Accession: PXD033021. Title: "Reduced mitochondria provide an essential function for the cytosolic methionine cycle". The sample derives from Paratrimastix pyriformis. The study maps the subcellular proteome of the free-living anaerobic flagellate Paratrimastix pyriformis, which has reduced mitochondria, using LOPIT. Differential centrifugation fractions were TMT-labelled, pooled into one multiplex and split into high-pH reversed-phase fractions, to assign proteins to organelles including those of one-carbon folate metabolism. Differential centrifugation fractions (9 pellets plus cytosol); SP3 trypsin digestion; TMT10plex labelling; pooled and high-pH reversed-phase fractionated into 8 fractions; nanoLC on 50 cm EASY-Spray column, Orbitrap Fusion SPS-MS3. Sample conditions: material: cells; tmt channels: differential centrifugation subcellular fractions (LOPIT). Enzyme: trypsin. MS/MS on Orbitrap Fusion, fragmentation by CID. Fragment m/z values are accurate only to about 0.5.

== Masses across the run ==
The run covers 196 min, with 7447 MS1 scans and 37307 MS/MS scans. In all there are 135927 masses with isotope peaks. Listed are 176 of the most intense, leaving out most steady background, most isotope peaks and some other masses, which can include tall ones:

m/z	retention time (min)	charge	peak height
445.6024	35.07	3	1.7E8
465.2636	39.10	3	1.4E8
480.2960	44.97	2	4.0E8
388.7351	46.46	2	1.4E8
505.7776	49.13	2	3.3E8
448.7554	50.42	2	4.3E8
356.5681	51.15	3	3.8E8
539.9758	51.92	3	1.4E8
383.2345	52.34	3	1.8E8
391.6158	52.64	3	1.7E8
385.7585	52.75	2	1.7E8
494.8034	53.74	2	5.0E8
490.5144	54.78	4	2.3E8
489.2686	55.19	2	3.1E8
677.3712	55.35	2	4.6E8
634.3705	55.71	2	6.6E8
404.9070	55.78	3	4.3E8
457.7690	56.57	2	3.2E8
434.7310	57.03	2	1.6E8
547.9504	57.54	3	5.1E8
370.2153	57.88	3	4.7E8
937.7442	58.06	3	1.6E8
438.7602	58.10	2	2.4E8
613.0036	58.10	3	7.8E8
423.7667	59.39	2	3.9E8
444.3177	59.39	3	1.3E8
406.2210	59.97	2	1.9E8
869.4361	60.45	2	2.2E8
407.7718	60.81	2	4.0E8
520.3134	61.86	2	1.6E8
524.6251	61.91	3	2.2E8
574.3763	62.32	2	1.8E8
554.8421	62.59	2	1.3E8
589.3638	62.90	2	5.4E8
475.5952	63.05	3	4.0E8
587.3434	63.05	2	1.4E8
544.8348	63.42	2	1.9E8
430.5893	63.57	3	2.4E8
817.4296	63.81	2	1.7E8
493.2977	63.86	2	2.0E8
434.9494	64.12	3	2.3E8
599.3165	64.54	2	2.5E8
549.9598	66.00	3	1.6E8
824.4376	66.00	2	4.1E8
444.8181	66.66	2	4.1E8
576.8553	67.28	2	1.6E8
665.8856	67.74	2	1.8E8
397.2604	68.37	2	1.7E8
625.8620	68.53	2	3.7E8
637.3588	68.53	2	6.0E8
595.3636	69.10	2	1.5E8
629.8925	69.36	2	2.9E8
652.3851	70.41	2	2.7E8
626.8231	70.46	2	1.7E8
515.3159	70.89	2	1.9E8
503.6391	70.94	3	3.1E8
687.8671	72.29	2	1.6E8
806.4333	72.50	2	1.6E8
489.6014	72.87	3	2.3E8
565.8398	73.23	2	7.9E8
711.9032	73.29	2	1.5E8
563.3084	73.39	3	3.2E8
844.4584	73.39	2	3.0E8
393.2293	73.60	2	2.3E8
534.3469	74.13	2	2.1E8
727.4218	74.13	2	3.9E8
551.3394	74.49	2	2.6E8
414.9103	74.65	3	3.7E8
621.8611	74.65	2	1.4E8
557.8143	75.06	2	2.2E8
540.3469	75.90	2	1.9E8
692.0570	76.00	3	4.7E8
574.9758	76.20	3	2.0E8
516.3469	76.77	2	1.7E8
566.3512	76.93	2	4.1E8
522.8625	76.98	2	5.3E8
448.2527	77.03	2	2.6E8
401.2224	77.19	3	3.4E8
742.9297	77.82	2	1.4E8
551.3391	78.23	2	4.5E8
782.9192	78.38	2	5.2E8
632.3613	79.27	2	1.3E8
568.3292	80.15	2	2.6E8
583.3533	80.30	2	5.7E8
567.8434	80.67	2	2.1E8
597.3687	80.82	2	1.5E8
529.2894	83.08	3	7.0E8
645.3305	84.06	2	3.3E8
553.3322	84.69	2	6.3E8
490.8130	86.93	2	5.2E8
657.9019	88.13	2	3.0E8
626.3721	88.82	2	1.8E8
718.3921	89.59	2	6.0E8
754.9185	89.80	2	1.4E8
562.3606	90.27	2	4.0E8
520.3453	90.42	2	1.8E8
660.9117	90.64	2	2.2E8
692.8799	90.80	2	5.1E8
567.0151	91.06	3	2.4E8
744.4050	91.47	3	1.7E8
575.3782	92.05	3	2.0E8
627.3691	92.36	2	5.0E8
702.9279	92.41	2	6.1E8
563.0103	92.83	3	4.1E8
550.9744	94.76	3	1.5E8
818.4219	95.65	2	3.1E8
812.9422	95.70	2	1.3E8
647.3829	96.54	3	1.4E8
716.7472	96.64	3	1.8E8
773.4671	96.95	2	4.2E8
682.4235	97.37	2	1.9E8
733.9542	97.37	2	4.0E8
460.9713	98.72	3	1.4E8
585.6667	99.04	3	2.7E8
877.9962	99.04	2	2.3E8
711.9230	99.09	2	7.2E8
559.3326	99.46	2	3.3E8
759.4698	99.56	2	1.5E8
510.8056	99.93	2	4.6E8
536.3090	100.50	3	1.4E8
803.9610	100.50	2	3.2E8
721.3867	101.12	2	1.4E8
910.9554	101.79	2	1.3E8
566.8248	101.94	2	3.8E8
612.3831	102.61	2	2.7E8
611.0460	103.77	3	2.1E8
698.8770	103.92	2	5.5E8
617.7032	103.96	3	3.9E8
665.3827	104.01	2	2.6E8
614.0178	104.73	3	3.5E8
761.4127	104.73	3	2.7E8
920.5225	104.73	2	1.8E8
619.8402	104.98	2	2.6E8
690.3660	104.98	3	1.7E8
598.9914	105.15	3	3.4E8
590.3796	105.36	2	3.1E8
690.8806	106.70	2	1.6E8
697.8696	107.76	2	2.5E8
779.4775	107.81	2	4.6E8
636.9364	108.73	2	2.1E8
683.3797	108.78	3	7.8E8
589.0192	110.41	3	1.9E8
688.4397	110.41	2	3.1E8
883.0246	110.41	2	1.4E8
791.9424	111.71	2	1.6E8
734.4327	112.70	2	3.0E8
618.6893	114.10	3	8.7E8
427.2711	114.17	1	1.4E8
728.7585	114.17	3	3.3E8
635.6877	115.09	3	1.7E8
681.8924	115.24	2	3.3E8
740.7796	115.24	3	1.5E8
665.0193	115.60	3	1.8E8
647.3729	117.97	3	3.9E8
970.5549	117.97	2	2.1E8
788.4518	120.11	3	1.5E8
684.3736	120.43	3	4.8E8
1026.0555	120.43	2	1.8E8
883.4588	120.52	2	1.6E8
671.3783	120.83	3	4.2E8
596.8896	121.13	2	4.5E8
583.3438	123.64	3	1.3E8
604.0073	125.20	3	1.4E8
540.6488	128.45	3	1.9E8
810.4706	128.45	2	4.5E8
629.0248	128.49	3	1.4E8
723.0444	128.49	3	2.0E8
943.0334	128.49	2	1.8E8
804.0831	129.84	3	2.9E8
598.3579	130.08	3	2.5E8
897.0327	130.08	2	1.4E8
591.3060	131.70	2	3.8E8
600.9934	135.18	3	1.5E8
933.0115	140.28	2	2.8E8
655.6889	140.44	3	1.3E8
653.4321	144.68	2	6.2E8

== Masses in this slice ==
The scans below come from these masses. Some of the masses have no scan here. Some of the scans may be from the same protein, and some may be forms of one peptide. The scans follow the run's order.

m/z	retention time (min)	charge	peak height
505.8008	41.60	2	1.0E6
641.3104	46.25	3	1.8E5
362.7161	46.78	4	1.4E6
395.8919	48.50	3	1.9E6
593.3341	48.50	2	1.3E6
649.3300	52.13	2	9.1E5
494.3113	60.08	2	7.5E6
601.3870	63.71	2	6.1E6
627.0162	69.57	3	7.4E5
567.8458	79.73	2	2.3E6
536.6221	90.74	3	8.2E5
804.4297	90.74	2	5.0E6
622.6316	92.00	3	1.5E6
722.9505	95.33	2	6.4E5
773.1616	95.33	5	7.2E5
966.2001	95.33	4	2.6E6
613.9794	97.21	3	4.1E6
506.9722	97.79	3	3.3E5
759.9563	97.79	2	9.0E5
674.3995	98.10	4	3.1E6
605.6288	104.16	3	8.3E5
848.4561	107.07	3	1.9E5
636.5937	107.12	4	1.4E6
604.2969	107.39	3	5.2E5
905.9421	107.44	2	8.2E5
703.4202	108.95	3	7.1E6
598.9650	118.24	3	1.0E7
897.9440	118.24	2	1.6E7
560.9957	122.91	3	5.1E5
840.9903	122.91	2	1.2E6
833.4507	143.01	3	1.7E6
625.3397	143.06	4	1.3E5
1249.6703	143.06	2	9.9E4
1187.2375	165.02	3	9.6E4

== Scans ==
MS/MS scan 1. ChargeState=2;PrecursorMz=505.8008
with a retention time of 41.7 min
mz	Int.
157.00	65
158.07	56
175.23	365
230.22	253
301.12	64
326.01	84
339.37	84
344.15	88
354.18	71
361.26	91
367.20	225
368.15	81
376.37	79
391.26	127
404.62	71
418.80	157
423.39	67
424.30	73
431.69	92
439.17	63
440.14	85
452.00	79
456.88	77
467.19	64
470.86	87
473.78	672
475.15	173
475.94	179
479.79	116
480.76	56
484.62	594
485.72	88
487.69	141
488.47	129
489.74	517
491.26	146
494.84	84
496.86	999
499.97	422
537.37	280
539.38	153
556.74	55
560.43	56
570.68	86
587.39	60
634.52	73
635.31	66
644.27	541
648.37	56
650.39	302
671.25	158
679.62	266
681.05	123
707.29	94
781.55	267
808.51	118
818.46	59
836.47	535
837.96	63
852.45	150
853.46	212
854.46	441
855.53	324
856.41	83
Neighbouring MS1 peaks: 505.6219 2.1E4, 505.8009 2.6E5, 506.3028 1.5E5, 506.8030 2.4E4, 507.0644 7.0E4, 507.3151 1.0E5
Call: [TMT6plex]-HGLLGER
Estimated confidence: near certain, 98%
Fragment matches: 175.23: y1 | 361.26: y3 | 587.39: y5 | 644.27: y6 | 367.20: b1 | 424.30: b2 | 537.37: b3 | 650.39: b4 | 707.29: b5 | 836.47: b6 | 157.00: y1-18 | 344.15: y3-17 | 818.46: b6-18 | 339.37: a1 | 496.86: precursor-18^2 | 368.15: b1 M+1

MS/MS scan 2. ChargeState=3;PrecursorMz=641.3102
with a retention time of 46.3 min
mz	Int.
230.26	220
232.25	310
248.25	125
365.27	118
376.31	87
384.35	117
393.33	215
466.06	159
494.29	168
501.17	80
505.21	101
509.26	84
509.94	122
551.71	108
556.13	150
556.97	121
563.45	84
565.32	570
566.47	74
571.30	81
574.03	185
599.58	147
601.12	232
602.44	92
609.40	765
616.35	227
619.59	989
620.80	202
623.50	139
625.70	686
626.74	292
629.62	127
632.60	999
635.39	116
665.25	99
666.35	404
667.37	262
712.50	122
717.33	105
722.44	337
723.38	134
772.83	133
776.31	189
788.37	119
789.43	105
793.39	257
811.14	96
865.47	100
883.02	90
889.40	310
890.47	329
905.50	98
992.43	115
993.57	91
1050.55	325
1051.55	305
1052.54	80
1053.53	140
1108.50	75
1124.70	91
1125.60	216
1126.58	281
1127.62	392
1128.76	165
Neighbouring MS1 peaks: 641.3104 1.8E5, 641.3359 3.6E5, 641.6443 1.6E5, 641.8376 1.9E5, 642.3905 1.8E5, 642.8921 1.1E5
Call: [TMT6plex]-TC[Carbamidomethyl]VADESHAGC[Carbamidomethyl]EK[TMT6plex]
Estimated confidence: near certain, 98%
Fragment matches: 376.31: y1 | 505.21: y2 | 665.25: y3 | 722.44: y4 | 793.39: y5 | 466.06: y6^2 | 509.26: y7^2 | 574.03: y8^2 | 776.31: b5 | 905.50: b6 | 992.43: b7 | 565.32: b8^2 | 601.12: b9^2 | 629.62: b10^2 | 501.17: y7-17^2 | 635.39: precursor-18^3 | 723.38: y4 M+1 | 993.57: b7 M+1

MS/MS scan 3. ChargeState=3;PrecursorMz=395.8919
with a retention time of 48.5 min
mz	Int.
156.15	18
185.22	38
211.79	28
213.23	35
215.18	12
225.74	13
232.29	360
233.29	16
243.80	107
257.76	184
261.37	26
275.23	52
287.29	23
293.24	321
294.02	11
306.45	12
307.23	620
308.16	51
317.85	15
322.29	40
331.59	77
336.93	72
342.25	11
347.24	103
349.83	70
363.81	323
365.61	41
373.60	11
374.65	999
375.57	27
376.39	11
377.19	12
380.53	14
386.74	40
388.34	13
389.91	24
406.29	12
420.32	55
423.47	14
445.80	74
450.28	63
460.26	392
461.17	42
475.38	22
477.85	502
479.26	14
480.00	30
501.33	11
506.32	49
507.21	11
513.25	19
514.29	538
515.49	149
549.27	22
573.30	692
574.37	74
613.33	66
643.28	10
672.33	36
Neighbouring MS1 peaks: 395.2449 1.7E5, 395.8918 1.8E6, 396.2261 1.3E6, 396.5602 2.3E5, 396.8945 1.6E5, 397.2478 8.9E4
Call: [TMT6plex]-M[Oxidation]HVLLDGR
Estimated confidence: near certain, 99%
Fragment matches: 232.29: y2 | 347.24: y3 | 460.26: y4 | 573.30: y5 | 287.29: y5^2 | 672.33: y6 | 336.93: y6^2 | 514.29: b2 | 257.76: b2^2 | 613.33: b3 | 307.23: b3^2 | 363.81: b4^2 | 420.32: b5^2 | 477.85: b6^2 | 506.32: b7^2 | 461.17: y4 M+1 | 574.37: y5 M+1

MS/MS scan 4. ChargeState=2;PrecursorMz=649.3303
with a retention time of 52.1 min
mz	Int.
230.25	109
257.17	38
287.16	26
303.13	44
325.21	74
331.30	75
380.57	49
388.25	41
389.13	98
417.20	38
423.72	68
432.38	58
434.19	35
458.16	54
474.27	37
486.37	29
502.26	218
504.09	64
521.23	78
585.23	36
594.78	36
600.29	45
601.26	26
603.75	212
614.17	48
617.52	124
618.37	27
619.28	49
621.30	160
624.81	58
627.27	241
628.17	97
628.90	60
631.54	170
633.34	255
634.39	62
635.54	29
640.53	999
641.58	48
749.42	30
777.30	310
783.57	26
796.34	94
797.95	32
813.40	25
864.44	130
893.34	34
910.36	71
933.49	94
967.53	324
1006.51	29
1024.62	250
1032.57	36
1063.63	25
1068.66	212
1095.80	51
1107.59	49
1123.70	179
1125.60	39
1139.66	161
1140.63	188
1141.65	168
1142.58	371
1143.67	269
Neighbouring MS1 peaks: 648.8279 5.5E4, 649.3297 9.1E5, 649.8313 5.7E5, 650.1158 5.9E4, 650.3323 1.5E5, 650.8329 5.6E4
Call: [TMT6plex]-TGNFQSC[Carbamidomethyl]VR
Estimated confidence: near certain, 99%
Fragment matches: 434.19: y3 | 521.23: y4 | 796.34: y6 | 910.36: y7 | 967.53: y8 | 331.30: b1 | 388.25: b2 | 502.26: b3 | 777.30: b5 | 864.44: b6 | 1024.62: b7 | 1123.70: b8 | 257.17: y2-17 | 417.20: y3-17 | 893.34: y7-17 | 1006.51: b7-18 | 303.13: a1 | 474.27: a3 | 621.30: a4 | 749.42: a5 | 640.53: precursor-18^2

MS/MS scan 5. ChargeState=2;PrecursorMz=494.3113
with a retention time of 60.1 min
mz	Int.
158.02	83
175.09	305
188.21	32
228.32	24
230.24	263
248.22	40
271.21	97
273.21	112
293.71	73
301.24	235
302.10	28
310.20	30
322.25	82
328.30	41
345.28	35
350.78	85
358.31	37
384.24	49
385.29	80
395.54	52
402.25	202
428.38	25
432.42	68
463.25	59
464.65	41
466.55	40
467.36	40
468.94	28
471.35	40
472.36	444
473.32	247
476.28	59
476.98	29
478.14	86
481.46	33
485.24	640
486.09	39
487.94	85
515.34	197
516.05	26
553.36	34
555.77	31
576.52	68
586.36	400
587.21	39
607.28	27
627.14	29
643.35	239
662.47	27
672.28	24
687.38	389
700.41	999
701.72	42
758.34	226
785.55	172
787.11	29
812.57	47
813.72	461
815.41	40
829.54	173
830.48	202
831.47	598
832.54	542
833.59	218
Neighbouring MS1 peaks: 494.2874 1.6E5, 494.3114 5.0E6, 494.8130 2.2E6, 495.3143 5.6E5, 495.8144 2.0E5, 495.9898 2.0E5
Call: [TMT6plex]-ATLAGGIR
Estimated confidence: near certain, 99%
Fragment matches: 175.09: y1 | 345.28: y3 | 473.32: y5 | 586.36: y6 | 687.38: y7 | 301.24: b1 | 515.34: b3 | 643.35: b5 | 700.41: b6 | 158.02: y1-17 | 271.21: y2-17 | 273.21: a1 | 402.25: y4 or b2 | 485.24: precursor-18^2 | 587.21: y6 M+1

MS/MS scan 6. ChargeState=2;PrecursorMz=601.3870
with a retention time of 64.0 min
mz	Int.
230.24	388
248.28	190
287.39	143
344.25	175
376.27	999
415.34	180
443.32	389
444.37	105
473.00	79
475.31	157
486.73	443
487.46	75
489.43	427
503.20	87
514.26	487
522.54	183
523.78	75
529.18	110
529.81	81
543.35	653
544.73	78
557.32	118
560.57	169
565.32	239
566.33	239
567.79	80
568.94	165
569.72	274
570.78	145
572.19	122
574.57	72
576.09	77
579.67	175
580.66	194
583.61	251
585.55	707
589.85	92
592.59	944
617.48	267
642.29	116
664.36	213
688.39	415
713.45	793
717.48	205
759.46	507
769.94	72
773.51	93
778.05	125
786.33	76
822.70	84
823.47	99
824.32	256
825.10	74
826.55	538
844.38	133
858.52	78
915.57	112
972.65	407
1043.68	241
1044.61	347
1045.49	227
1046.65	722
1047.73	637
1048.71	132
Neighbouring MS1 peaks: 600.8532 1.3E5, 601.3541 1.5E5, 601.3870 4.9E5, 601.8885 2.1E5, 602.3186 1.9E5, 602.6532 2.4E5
Call: [TMT6plex]-GGVAAQIK[TMT6plex]
Estimated confidence: near certain, 99%
Fragment matches: 376.27: y1 | 489.43: y2 | 617.48: y3 | 688.39: y4 | 759.46: y5 | 858.52: y6 | 915.57: y7 | 344.25: b2 | 443.32: b3 | 514.26: b4 | 713.45: b6 | 826.55: b7 | 415.34: a3 | 592.59: precursor-18^2 | 444.37: b3 M+1

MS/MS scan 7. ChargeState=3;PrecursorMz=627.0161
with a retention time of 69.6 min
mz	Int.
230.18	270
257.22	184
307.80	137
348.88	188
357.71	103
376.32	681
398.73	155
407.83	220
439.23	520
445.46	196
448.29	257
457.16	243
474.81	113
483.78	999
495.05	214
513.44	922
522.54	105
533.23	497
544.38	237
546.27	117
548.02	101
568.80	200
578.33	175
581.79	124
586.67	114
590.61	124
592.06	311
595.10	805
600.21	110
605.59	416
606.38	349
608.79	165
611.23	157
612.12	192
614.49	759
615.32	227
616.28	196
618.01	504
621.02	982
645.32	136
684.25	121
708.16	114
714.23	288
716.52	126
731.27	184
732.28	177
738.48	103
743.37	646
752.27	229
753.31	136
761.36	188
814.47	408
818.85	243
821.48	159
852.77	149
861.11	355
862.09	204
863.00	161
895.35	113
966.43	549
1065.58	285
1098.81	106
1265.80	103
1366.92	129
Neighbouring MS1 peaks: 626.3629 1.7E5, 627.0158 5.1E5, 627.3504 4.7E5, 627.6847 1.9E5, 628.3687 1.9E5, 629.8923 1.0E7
Call: [TMT6plex]-ASGVTSYAVAETHK[TMT6plex]
Estimated confidence: near certain, 99%
Fragment matches: 376.32: y1 | 513.44: y2 | 257.22: y2^2 | 614.49: y3 | 307.80: y3^2 | 743.37: y4 | 814.47: y5 | 407.83: y5^2 | 618.01: y9^2 | 445.46: b3 | 544.38: b4 | 645.32: b5 | 895.35: b7 | 448.29: b7^2 | 966.43: b8 | 483.78: b8^2 | 1065.58: b9 | 533.23: b9^2 | 568.80: b10^2 | 1265.80: b11 | 1366.92: b12 | 684.25: b12^2 | 752.27: b13^2 | 439.23: b7-18^2 | 474.81: b8-18^2 | 621.02: precursor-18^3 | 615.32: y3 M+1

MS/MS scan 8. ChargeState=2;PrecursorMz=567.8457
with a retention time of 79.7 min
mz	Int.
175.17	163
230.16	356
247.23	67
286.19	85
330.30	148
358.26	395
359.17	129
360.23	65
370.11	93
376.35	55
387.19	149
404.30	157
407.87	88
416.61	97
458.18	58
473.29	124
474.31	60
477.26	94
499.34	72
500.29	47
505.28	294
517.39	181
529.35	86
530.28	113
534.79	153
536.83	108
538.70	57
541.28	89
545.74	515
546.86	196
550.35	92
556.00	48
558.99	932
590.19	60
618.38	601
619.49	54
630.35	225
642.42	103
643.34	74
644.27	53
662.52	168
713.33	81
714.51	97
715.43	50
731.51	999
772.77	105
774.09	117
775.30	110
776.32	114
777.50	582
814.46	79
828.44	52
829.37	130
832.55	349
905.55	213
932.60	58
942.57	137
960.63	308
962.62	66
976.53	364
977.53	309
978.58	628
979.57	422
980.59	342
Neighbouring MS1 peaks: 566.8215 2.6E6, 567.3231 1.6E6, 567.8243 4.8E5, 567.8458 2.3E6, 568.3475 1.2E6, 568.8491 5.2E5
Call: [TMT6plex]-QFLITQR
Estimated confidence: near certain, 99%
Fragment matches: 175.17: y1 | 404.30: y3 | 517.39: y4 | 630.35: y5 | 777.50: y6 | 358.26: b1 | 505.28: b2 | 618.38: b3 | 731.51: b4 | 832.55: b5 | 960.63: b6 | 286.19: y2-17 | 387.19: y3-17 | 499.34: y4-18 | 714.51: b4-17 | 814.46: b5-18 | 942.57: b6-18 | 330.30: a1 | 477.26: a2 | 932.60: a6 | 558.99: precursor-18^2 | 359.17: b1 M+1 | 619.49: b3 M+1 | 715.43: b4-17 M+1

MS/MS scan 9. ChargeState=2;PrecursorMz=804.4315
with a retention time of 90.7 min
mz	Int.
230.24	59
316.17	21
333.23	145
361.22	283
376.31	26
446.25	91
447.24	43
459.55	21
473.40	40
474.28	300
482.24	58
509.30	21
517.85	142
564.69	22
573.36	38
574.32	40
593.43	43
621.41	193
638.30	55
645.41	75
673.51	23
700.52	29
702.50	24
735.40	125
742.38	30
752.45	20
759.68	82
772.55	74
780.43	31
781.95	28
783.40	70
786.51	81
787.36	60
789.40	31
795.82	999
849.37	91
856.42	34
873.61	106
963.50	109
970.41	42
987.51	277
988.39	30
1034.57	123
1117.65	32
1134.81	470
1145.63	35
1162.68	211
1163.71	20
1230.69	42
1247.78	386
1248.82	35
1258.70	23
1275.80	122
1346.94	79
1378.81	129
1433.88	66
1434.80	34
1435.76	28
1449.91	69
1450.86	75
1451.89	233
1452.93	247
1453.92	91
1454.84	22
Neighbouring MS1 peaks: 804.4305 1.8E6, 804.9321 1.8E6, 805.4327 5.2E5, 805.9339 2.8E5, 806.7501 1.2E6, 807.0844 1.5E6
Call: [TMT6plex]-MLFNNNAQIASR
Estimated confidence: near certain, 99%
Fragment matches: 574.32: y5 | 645.41: y6 | 759.68: y7 | 873.61: y8 | 987.51: y9 | 1134.81: y10 | 1247.78: y11 | 361.22: b1 | 474.28: b2 | 621.41: b3 | 735.40: b4 | 849.37: b5 | 963.50: b6 | 1034.57: b7 | 1162.68: b8 | 1275.80: b9 | 1346.94: b10 | 1433.88: b11 | 316.17: y3-17 | 742.38: y7-17 | 856.42: y8-17 | 970.41: y9-17 | 1117.65: y10-17 | 1230.69: y11-17 | 1145.63: b8-17 | 1258.70: b9-17 | 593.43: a3 | 333.23: y3 or a1 | 446.25: y4 or a2 | 795.82: precursor-18^2 | 988.39: y9 M+1 | 1163.71: b8 M+1 | 1248.82: y11 M+1 | 1434.80: b11 M+1

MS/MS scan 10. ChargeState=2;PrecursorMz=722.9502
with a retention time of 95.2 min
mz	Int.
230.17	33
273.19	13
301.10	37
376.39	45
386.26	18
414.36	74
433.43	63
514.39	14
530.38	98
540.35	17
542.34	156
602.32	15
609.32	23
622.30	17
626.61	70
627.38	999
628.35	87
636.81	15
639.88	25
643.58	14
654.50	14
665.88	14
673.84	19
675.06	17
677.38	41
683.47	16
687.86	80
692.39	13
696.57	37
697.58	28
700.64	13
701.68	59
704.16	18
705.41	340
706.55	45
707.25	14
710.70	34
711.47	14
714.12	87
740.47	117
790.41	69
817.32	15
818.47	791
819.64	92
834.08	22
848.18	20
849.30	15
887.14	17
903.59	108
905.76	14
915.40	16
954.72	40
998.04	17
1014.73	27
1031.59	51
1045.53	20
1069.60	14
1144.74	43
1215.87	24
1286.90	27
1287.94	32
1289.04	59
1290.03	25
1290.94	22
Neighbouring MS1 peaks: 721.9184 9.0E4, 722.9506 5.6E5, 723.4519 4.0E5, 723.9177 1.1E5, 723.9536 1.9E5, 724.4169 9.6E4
Call: [TMT6plex]-ALQYLPPGK[TMT6plex]
Estimated confidence: near certain, 99%
Fragment matches: 376.39: y1 | 433.43: y2 | 530.38: y3 | 627.38: y4 | 740.47: y5 | 903.59: y6 | 1031.59: y7 | 1144.74: y8 | 301.10: b1 | 414.36: b2 | 542.34: b3 | 705.41: b4 | 818.47: b5 | 1069.60: b8 | 609.32: y4-18 | 1014.73: y7-17 | 677.38: a4 | 790.41: a5 | 714.12: precursor-18^2 | 628.35: y4 M+1 | 706.55: b4 M+1 | 819.64: b5 M+1

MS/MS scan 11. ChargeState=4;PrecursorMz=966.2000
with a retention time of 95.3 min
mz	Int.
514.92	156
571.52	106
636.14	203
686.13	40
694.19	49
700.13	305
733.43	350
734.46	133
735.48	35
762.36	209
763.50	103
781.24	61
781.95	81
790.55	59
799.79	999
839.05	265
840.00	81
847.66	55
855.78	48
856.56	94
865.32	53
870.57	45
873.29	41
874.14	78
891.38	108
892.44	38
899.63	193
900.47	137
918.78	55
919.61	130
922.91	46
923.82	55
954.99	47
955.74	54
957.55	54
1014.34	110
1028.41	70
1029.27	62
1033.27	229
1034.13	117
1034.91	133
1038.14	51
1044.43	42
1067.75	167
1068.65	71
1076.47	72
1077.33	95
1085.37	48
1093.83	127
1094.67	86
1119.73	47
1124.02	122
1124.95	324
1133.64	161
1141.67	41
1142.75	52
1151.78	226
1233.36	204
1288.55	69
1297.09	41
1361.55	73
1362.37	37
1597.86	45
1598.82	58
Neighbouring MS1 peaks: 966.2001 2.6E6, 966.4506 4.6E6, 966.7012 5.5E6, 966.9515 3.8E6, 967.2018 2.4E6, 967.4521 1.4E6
Call: [TMT6plex]-SGC[Carbamidomethyl]IDEHLEQYDC[Carbamidomethyl]VESLPNAQTESHPEMK[TMT6plex]
Estimated confidence: near certain, 99%
Fragment matches: 733.43: y4 | 870.57: y5 | 957.55: y6 | 1597.86: y12 | 799.79: y12^2 | 899.63: y14^2 | 1093.83: y17^2 | 762.36: b5 | 891.38: b6 | 1028.41: b7 | 514.92: b7^2 | 1141.67: b8 | 571.52: b8^2 | 700.13: b10^2 | 839.05: b12^2 | 1033.27: b15^2 | 954.99: y15-18^2 | 873.29: b6-18 | 1124.02: b17-18^2 | 636.14: y3 or b9^2 | 734.46: y4 M+1 | 763.50: b5 M+1 | 892.44: b6 M+1

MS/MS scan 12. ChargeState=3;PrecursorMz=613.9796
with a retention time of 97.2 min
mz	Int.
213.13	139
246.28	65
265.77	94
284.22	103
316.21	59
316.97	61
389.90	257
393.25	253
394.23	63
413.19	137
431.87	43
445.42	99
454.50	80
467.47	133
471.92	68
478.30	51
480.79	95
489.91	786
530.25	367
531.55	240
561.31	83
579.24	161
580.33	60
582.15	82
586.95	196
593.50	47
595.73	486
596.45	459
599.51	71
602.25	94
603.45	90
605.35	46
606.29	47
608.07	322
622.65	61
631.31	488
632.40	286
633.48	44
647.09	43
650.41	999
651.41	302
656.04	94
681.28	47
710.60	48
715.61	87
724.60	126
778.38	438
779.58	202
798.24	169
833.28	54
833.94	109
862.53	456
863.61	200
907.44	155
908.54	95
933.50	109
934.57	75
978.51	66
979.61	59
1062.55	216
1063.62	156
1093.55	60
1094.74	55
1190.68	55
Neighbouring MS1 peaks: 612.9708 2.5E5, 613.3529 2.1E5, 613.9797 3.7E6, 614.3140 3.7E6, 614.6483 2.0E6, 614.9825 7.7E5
Call: [TMT6plex]-TFTAPDAEFTHFAR
Estimated confidence: near certain, 99%
Fragment matches: 246.28: y2 | 393.25: y3 | 530.25: y4 | 265.77: y4^2 | 631.31: y5 | 316.21: y5^2 | 778.38: y6 | 389.90: y6^2 | 907.44: y7 | 454.50: y7^2 | 978.51: y8 | 489.91: y8^2 | 1093.55: y9 | 1190.68: y10 | 595.73: y10^2 | 478.30: b2 | 579.24: b3 | 650.41: b4 | 862.53: b6 | 933.50: b7 | 467.47: b7^2 | 1062.55: b8 | 605.35: b9^2 | 656.04: b10^2 | 724.60: b11^2 | 798.24: b12^2 | 833.28: b13^2 | 445.42: y7-18^2 | 480.79: y8-18^2 | 586.95: y10-18^2 | 561.31: b3-18 | 715.61: b11-18^2 | 608.07: precursor-18^3 | 394.23: y3 M+1 | 580.33: b3 M+1 | 651.41: b4 M+1 | 863.61: b6 M+1 | 908.54: y7 M+1 | 934.57: b7 M+1 | 1063.62: b8 M+1

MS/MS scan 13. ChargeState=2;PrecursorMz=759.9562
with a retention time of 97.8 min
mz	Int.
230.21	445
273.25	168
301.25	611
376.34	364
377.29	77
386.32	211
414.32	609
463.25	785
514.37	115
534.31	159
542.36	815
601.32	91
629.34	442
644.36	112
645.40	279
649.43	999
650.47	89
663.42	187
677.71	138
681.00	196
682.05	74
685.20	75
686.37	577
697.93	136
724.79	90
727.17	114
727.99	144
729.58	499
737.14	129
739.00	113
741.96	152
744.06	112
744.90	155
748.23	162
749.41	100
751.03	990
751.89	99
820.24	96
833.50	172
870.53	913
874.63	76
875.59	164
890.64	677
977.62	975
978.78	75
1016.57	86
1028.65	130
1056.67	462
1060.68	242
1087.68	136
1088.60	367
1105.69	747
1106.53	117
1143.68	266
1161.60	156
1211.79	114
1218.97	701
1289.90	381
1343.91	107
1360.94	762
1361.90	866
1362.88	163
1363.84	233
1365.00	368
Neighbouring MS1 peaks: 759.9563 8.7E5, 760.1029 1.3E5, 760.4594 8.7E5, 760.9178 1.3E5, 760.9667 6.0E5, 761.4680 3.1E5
Call: [TMT6plex]-AIQSGALWSK[TMT6plex]
Estimated confidence: near certain, 99%
Fragment matches: 376.34: y1 | 463.25: y2 | 649.43: y3 | 833.50: y5 | 890.64: y6 | 977.62: y7 | 1105.69: y8 | 301.25: b1 | 414.32: b2 | 542.36: b3 | 629.34: b4 | 686.37: b5 | 870.53: b7 | 1056.67: b8 | 1143.68: b9 | 1087.68: y8-18 | 273.25: a1 | 386.32: a2 | 514.37: a3 | 1028.65: a8 | 751.03: precursor-18^2 | 377.29: y1 M+1 | 650.47: y3 M+1 | 978.78: y7 M+1 | 1106.53: y8 M+1

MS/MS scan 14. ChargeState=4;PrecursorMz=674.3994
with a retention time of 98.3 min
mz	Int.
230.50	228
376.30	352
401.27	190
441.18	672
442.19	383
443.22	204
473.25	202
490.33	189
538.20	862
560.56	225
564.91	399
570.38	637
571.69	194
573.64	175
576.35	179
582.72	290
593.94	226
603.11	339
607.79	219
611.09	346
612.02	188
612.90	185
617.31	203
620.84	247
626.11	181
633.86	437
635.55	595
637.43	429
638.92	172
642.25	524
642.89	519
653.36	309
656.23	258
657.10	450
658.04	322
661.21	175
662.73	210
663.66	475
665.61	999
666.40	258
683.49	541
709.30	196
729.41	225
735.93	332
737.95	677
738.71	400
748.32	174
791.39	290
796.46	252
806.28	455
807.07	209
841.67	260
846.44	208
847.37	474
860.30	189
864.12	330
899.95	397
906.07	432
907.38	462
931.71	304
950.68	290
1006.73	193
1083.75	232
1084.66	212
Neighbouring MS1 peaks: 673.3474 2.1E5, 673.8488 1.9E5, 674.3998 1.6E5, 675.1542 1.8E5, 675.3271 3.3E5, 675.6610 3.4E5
Call: [TMT6plex]-GGILIITADHGNVEIK[TMT6plex]DNK[TMT6plex]
Estimated confidence: near certain, 99%
Fragment matches: 376.30: y1 | 490.33: y2 | 603.11: y6^2 | 737.95: y9^2 | 864.12: y11^2 | 899.95: y12^2 | 633.86: y13^3 | 1006.73: y14^2 | 570.38: b4 | 683.49: b5 | 796.46: b6 | 1083.75: b9 | 611.09: b10^2 | 735.93: b17^3 | 709.30: y15^3 or y8^2

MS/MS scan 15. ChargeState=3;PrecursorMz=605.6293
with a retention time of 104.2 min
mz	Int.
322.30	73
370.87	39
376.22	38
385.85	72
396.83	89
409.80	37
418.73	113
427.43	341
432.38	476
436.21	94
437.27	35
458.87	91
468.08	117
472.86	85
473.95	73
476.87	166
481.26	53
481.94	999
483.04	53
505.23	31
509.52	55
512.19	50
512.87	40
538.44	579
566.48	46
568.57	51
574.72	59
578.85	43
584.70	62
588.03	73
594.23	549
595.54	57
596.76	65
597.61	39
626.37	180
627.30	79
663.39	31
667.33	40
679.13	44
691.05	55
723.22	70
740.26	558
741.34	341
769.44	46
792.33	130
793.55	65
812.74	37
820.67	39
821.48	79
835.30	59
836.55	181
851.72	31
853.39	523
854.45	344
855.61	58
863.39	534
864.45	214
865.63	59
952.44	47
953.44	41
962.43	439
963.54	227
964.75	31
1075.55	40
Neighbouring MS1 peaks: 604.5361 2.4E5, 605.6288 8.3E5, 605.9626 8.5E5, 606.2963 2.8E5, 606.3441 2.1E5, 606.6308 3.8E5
Call: [TMT6plex]-M[Oxidation]QDGDAVINW[Trp->Kynurenin]NFR
Estimated confidence: very likely, 90%
Fragment matches: 322.30: y2 | 436.21: y3 | 626.37: y4 | 740.26: y5 | 853.39: y6 | 427.43: y6^2 | 952.44: y7 | 476.87: y7^2 | 505.23: b2 | 792.33: b5 | 396.83: b5^2 | 863.39: b6 | 432.38: b6^2 | 962.43: b7 | 481.94: b7^2 | 1075.55: b8 | 538.44: b8^2 | 472.86: b7-18^2 | 437.27: y3 M+1 | 627.30: y4 M+1 | 741.34: y5 M+1 | 854.45: y6 M+1 | 864.45: b6 M+1 | 963.54: b7 M+1

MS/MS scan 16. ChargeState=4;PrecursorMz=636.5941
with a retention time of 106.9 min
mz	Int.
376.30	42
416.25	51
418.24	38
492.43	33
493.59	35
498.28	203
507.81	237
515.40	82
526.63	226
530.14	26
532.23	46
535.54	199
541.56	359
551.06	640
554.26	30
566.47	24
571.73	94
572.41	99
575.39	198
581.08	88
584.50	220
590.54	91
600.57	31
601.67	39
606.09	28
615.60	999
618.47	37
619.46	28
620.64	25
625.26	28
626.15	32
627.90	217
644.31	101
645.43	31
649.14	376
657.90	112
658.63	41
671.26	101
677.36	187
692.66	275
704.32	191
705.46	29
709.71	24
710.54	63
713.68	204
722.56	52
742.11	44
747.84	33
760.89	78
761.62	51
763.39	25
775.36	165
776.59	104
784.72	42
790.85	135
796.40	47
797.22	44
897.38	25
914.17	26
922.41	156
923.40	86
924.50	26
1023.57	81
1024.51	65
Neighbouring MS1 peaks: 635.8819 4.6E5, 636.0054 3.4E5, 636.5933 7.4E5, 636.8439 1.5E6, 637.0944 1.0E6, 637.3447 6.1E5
Call: [TMT6plex]-GMPLK[TMT6plex]DEPGHTFMEVLQR
Estimated confidence: near certain, 98%
Fragment matches: 416.25: y3 | 644.31: y5 | 775.36: y6 | 922.41: y7 | 1023.57: y8 | 581.08: y9^2 | 657.90: y11^2 | 418.24: b2 | 551.06: b6^2 | 615.60: b7^2 | 692.66: b9^2 | 760.89: b10^2 | 507.81: b10^3 | 541.56: b11^3 | 590.54: b12^3 | 515.40: y4 or b3 | 677.36: y15^3 or b14^3 | 645.43: y5 M+1 | 923.40: y7 M+1 | 1024.51: y8 M+1

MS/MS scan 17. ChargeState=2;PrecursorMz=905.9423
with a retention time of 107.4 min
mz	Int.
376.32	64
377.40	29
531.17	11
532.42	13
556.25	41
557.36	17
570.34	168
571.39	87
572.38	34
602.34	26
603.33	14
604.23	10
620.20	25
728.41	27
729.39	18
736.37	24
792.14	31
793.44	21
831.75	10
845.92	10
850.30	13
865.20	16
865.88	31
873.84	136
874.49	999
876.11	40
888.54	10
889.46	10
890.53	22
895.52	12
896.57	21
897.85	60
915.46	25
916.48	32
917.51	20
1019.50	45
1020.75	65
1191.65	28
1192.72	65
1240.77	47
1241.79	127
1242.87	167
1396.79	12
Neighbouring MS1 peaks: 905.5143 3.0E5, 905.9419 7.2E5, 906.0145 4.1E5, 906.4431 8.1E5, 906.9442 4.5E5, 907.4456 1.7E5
Call: [TMT6plex]-M[Oxidation]QDGDAVINWNFR
Estimated confidence: very likely, 90%
Fragment matches: 736.37: y5 | 1019.50: y8 | 1191.65: y10 | 620.20: b3 | 792.14: b5 | 602.34: b3-18

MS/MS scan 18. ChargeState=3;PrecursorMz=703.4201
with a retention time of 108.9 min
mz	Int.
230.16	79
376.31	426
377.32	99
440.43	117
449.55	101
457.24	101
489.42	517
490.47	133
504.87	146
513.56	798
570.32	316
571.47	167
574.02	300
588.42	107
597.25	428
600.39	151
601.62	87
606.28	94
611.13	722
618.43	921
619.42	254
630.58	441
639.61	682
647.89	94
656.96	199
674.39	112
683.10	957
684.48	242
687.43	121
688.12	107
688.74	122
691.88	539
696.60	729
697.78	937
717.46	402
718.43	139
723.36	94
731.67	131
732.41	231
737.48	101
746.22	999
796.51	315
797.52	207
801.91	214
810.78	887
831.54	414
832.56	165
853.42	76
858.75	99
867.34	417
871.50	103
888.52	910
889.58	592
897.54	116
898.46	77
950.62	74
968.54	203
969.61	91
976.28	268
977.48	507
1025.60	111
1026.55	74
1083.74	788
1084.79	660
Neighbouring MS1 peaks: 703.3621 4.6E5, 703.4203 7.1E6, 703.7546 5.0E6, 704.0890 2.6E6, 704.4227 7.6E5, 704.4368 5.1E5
Relative to scan 14, the neutral mass is about 586.33 Da lighter. The peaks in common include scan 14's b4, b6, b9, b10^2 and y1.
Call: [TMT6plex]-GGILIITADHGNVEIK[TMT6plex]
Estimated confidence: near certain, 99%
Fragment matches: 376.31: y1 | 489.42: y2 | 618.43: y3 | 717.46: y4 | 831.54: y5 | 888.52: y6 | 1025.60: y7 | 606.28: y9^2 | 656.96: y10^2 | 457.24: b3 | 570.32: b4 | 796.51: b6 | 897.54: b7 | 968.54: b8 | 1083.74: b9 | 611.13: b10^2 | 639.61: b11^2 | 696.60: b12^2 | 746.22: b13^2 | 810.78: b14^2 | 867.34: b15^2 | 600.39: y3-18 | 871.50: y6-17 | 647.89: y10-18^2 | 950.62: b8-18 | 687.43: b12-18^2 | 801.91: b14-17^2 or b14-18^2 | 697.78: precursor-18^3 | 377.32: y1 M+1 | 490.47: y2 M+1 | 619.42: y3 M+1 | 718.43: y4 M+1 | 797.52: b6 M+1 | 832.56: y5 M+1 | 889.58: y6 M+1 | 898.46: b7 M+1 | 969.61: b8 M+1 | 1026.55: y7 M+1 | 1084.79: b9 M+1

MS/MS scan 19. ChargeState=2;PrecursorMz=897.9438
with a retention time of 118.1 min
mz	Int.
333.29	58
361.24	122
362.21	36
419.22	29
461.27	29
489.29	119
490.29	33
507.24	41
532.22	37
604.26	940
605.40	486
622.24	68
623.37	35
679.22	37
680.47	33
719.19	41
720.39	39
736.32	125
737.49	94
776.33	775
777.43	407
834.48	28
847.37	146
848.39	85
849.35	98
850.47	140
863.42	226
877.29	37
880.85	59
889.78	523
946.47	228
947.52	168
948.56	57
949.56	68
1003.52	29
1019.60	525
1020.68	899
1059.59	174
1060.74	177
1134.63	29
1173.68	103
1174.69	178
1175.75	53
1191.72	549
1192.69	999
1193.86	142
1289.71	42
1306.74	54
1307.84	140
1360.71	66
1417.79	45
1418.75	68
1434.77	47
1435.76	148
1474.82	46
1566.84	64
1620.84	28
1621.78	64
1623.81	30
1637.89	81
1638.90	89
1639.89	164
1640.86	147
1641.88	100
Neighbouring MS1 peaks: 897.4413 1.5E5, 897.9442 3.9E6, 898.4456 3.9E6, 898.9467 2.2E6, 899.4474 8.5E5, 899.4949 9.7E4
Relative to scan 17, this peptide measures about 16.00 Da lighter. Shared peaks include that scan's y5, y8 and y10. Shifted by that mass: scan 17's b3 to 604.26, b5 to 776.33.
Call: [TMT6plex]-MQDGDAVINWNFR
Estimated confidence: near certain, 99%
Fragment matches: 622.24: y4 | 736.32: y5 | 849.35: y6 | 1019.60: y8 | 1134.63: y9 | 1191.72: y10 | 1306.74: y11 | 1434.77: y12 | 361.24: b1 | 489.29: b2 | 604.26: b3 | 776.33: b5 | 847.37: b6 | 946.47: b7 | 1059.59: b8 | 1173.68: b9 | 1620.84: b12 | 419.22: y3-17 | 1289.71: y11-17 | 1417.79: y12-17 | 333.29: a1 | 461.27: a2 | 889.78: precursor-17^2 | 362.21: b1 M+1 | 490.29: b2 M+1 | 605.40: b3 M+1 | 623.37: y4 M+1 | 777.43: b5 M+1 | 848.39: b6 M+1 | 947.52: b7 M+1

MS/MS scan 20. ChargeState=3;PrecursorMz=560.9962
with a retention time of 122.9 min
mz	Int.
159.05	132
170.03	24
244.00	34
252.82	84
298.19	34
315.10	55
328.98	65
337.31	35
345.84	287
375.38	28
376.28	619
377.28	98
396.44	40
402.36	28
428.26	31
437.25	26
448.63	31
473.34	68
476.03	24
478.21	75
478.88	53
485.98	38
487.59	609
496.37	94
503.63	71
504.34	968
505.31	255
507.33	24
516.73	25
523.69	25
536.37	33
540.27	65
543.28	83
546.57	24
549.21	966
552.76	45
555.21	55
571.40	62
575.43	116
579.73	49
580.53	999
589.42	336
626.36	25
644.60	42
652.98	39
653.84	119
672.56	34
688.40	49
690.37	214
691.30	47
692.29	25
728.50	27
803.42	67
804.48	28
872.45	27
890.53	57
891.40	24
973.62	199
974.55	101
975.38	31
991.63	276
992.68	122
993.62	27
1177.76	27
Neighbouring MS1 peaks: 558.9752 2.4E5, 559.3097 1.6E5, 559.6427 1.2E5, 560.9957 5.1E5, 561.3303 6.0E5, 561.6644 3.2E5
Call: [TMT6plex]-VVFIDSTWQK[TMT6plex]
Estimated confidence: near certain, 99%
Fragment matches: 376.28: y1 | 504.34: y2 | 252.82: y2^2 | 690.37: y3 | 345.84: y3^2 | 428.26: b2 | 575.43: b3 | 688.40: b4 | 803.42: b5 | 402.36: b5^2 | 890.53: b6 | 991.63: b7 | 496.37: b7^2 | 1177.76: b8 | 589.42: b8^2 | 653.84: b9^2 | 973.62: b7-18 | 487.59: b7-18^2 | 580.53: b8-18^2 | 159.05: imm(W) | 377.28: y1 M+1 | 505.31: y2 M+1 | 691.30: y3 M+1 | 804.48: b5 M+1 | 891.40: b6 M+1 | 974.55: b7-18 M+1 | 992.68: b7 M+1

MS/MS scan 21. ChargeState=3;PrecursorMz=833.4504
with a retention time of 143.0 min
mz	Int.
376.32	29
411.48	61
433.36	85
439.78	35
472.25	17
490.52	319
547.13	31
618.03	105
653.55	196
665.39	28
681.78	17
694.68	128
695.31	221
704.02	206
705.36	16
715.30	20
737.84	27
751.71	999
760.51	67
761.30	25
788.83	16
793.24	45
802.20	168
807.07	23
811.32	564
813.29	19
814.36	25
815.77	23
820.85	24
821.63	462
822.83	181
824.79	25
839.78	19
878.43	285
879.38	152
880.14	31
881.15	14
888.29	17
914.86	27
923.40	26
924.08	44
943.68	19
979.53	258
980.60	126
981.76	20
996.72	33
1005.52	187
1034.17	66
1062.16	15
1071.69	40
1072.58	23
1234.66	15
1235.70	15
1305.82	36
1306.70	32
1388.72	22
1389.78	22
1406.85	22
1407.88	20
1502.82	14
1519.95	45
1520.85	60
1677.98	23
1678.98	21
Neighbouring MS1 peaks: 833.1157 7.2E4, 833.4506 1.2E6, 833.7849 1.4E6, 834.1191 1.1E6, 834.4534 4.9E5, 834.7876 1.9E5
Call: [TMT6plex]-ALWDVEQYATITGPAYGGK[TMT6plex]
Estimated confidence: near certain, 99%
Fragment matches: 376.32: y1 | 433.36: y2 | 490.52: y3 | 653.55: y4 | 821.63: y6 | 411.48: y6^2 | 878.43: y7 | 439.78: y7^2 | 979.53: y8 | 547.13: y9^2 | 943.68: b6 | 1071.69: b7 | 618.03: b8^2 | 1305.82: b9 | 1406.85: b10 | 704.02: b10^2 | 1519.95: b11 | 760.51: b11^2 | 811.32: b12^2 | 1677.98: b13 | 1389.78: b10-17 | 695.31: b10-18^2 | 751.71: b11-18^2 | 802.20: b12-18^2 | 879.38: y7 M+1 | 980.60: y8 M+1 | 1072.58: b7 M+1 | 1306.70: b9 M+1 | 1407.88: b10 M+1 | 1678.98: b13 M+1

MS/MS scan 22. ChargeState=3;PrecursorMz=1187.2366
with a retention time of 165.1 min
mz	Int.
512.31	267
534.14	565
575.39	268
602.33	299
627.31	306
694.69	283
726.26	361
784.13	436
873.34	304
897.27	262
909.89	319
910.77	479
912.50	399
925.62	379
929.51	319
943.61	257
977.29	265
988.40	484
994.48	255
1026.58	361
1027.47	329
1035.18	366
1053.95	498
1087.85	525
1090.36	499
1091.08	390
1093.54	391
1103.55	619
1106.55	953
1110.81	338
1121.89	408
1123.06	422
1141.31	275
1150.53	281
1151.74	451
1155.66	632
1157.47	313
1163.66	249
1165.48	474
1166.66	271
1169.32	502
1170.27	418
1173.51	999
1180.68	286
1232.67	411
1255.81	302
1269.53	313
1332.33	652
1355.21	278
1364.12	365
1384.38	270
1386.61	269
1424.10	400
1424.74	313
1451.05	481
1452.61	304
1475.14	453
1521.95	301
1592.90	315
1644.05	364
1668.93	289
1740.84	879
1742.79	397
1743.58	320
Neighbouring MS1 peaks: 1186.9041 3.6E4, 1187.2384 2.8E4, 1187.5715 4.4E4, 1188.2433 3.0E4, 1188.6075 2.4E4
Call: unassigned

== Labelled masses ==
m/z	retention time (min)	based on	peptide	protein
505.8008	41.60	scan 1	[TMT6plex]-HGLLGER	Amidohydrolase family protein (A0ABQ8UP84)
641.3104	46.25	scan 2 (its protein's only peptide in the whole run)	[TMT6plex]-TC[Carbamidomethyl]VADESHAGC[Carbamidomethyl]EK[TMT6plex]	ALB of Bos taurus, a contaminant (rests on one peptide)
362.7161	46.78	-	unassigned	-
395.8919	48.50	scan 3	[TMT6plex]-M[Oxidation]HVLLDGR	iPGM
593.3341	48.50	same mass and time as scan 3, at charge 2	[TMT6plex]-M[Oxidation]HVLLDGR	iPGM
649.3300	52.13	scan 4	[TMT6plex]-TGNFQSC[Carbamidomethyl]VR	iPGM
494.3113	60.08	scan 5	[TMT6plex]-ATLAGGIR	Amidohydrolase family protein (A0ABQ8UP84)
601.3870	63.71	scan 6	[TMT6plex]-GGVAAQIK[TMT6plex]	Eukaryotic translation initiation factor 5B (A0ABQ8UV46)
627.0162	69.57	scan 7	[TMT6plex]-ASGVTSYAVAETHK[TMT6plex]	iPGM
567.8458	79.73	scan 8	[TMT6plex]-QFLITQR	Autophagy-related protein 3 (A0ABQ8UVC1)
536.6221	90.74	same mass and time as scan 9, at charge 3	[TMT6plex]-MLFNNNAQIASR	Amidohydrolase family protein (A0ABQ8UP84)
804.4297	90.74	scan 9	[TMT6plex]-MLFNNNAQIASR	Amidohydrolase family protein (A0ABQ8UP84)
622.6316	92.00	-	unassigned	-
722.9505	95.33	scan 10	[TMT6plex]-ALQYLPPGK[TMT6plex]	Autophagy-related protein 3 (A0ABQ8UVC1)
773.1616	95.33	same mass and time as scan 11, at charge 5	[TMT6plex]-SGC[Carbamidomethyl]IDEHLEQYDC[Carbamidomethyl]VESLPNAQTESHPEMK[TMT6plex]	iPGM
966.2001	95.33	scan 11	[TMT6plex]-SGC[Carbamidomethyl]IDEHLEQYDC[Carbamidomethyl]VESLPNAQTESHPEMK[TMT6plex]	iPGM
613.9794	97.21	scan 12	[TMT6plex]-TFTAPDAEFTHFAR	iPGM
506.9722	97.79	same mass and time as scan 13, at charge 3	[TMT6plex]-AIQSGALWSK[TMT6plex]	Calpain-type cysteine protease ADL1 (A0ABQ8USC0)
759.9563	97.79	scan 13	[TMT6plex]-AIQSGALWSK[TMT6plex]	Calpain-type cysteine protease ADL1 (A0ABQ8USC0)
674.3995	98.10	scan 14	[TMT6plex]-GGILIITADHGNVEIK[TMT6plex]DNK[TMT6plex]	iPGM
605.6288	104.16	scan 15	[TMT6plex]-M[Oxidation]QDGDAVINW[Trp->Kynurenin]NFR	iPGM
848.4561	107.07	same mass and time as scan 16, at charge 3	[TMT6plex]-GMPLK[TMT6plex]DEPGHTFMEVLQR	Amidohydrolase family protein (A0ABQ8UP84)
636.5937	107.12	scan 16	[TMT6plex]-GMPLK[TMT6plex]DEPGHTFMEVLQR	Amidohydrolase family protein (A0ABQ8UP84)
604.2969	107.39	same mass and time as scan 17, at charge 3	[TMT6plex]-M[Oxidation]QDGDAVINWNFR	iPGM
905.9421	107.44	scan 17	[TMT6plex]-M[Oxidation]QDGDAVINWNFR	iPGM
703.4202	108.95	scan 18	[TMT6plex]-GGILIITADHGNVEIK[TMT6plex]	iPGM
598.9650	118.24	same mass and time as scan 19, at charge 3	[TMT6plex]-MQDGDAVINWNFR	iPGM
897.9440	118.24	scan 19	[TMT6plex]-MQDGDAVINWNFR	iPGM
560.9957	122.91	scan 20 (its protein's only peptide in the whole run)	[TMT6plex]-VVFIDSTWQK[TMT6plex]	tRNA-uridine aminocarboxypropyltransferase 1 (A0ABQ8UQR1) (rests on one peptide)
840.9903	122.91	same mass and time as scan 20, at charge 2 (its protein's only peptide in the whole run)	[TMT6plex]-VVFIDSTWQK[TMT6plex]	tRNA-uridine aminocarboxypropyltransferase 1 (A0ABQ8UQR1) (rests on one peptide)
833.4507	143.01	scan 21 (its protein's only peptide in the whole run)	[TMT6plex]-ALWDVEQYATITGPAYGGK[TMT6plex]	Succinylglutamate desuccinylase / Aspartoacylase family protein (A0ABQ8UKW6) (rests on one peptide)
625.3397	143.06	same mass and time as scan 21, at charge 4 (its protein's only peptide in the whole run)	[TMT6plex]-ALWDVEQYATITGPAYGGK[TMT6plex]	Succinylglutamate desuccinylase / Aspartoacylase family protein (A0ABQ8UKW6) (rests on one peptide)
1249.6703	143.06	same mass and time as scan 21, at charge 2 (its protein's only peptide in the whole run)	[TMT6plex]-ALWDVEQYATITGPAYGGK[TMT6plex]	Succinylglutamate desuccinylase / Aspartoacylase family protein (A0ABQ8UKW6) (rests on one peptide)
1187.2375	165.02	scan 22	unassigned	-

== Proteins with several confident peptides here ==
- Scans 1, 5, 9 and 16: 4 peptides of Amidohydrolase family protein (PAPYR_5732, A0ABQ8UP84). These scans cover residues 79-96, 149-156, 260-266 and 357-368 of its 457 residues.
- Scans 3, 4, 7, 11, 12, 14, 15, 17, 18 and 19: 8 peptides of phosphoglycerate mutase (2,3-diphosphoglycerate-independent) (iPGM, A0SNX3). These scans cover residues 166-173, 287-299, 309-322, 363-376, 389-417, 450-458 and 478-496 of its 567 residues.
- Scans 8 and 10: 2 peptides of Autophagy-related protein 3 (PAPYR_291, A0ABQ8UVC1). These scans cover residues 55-70 of its 242 residues.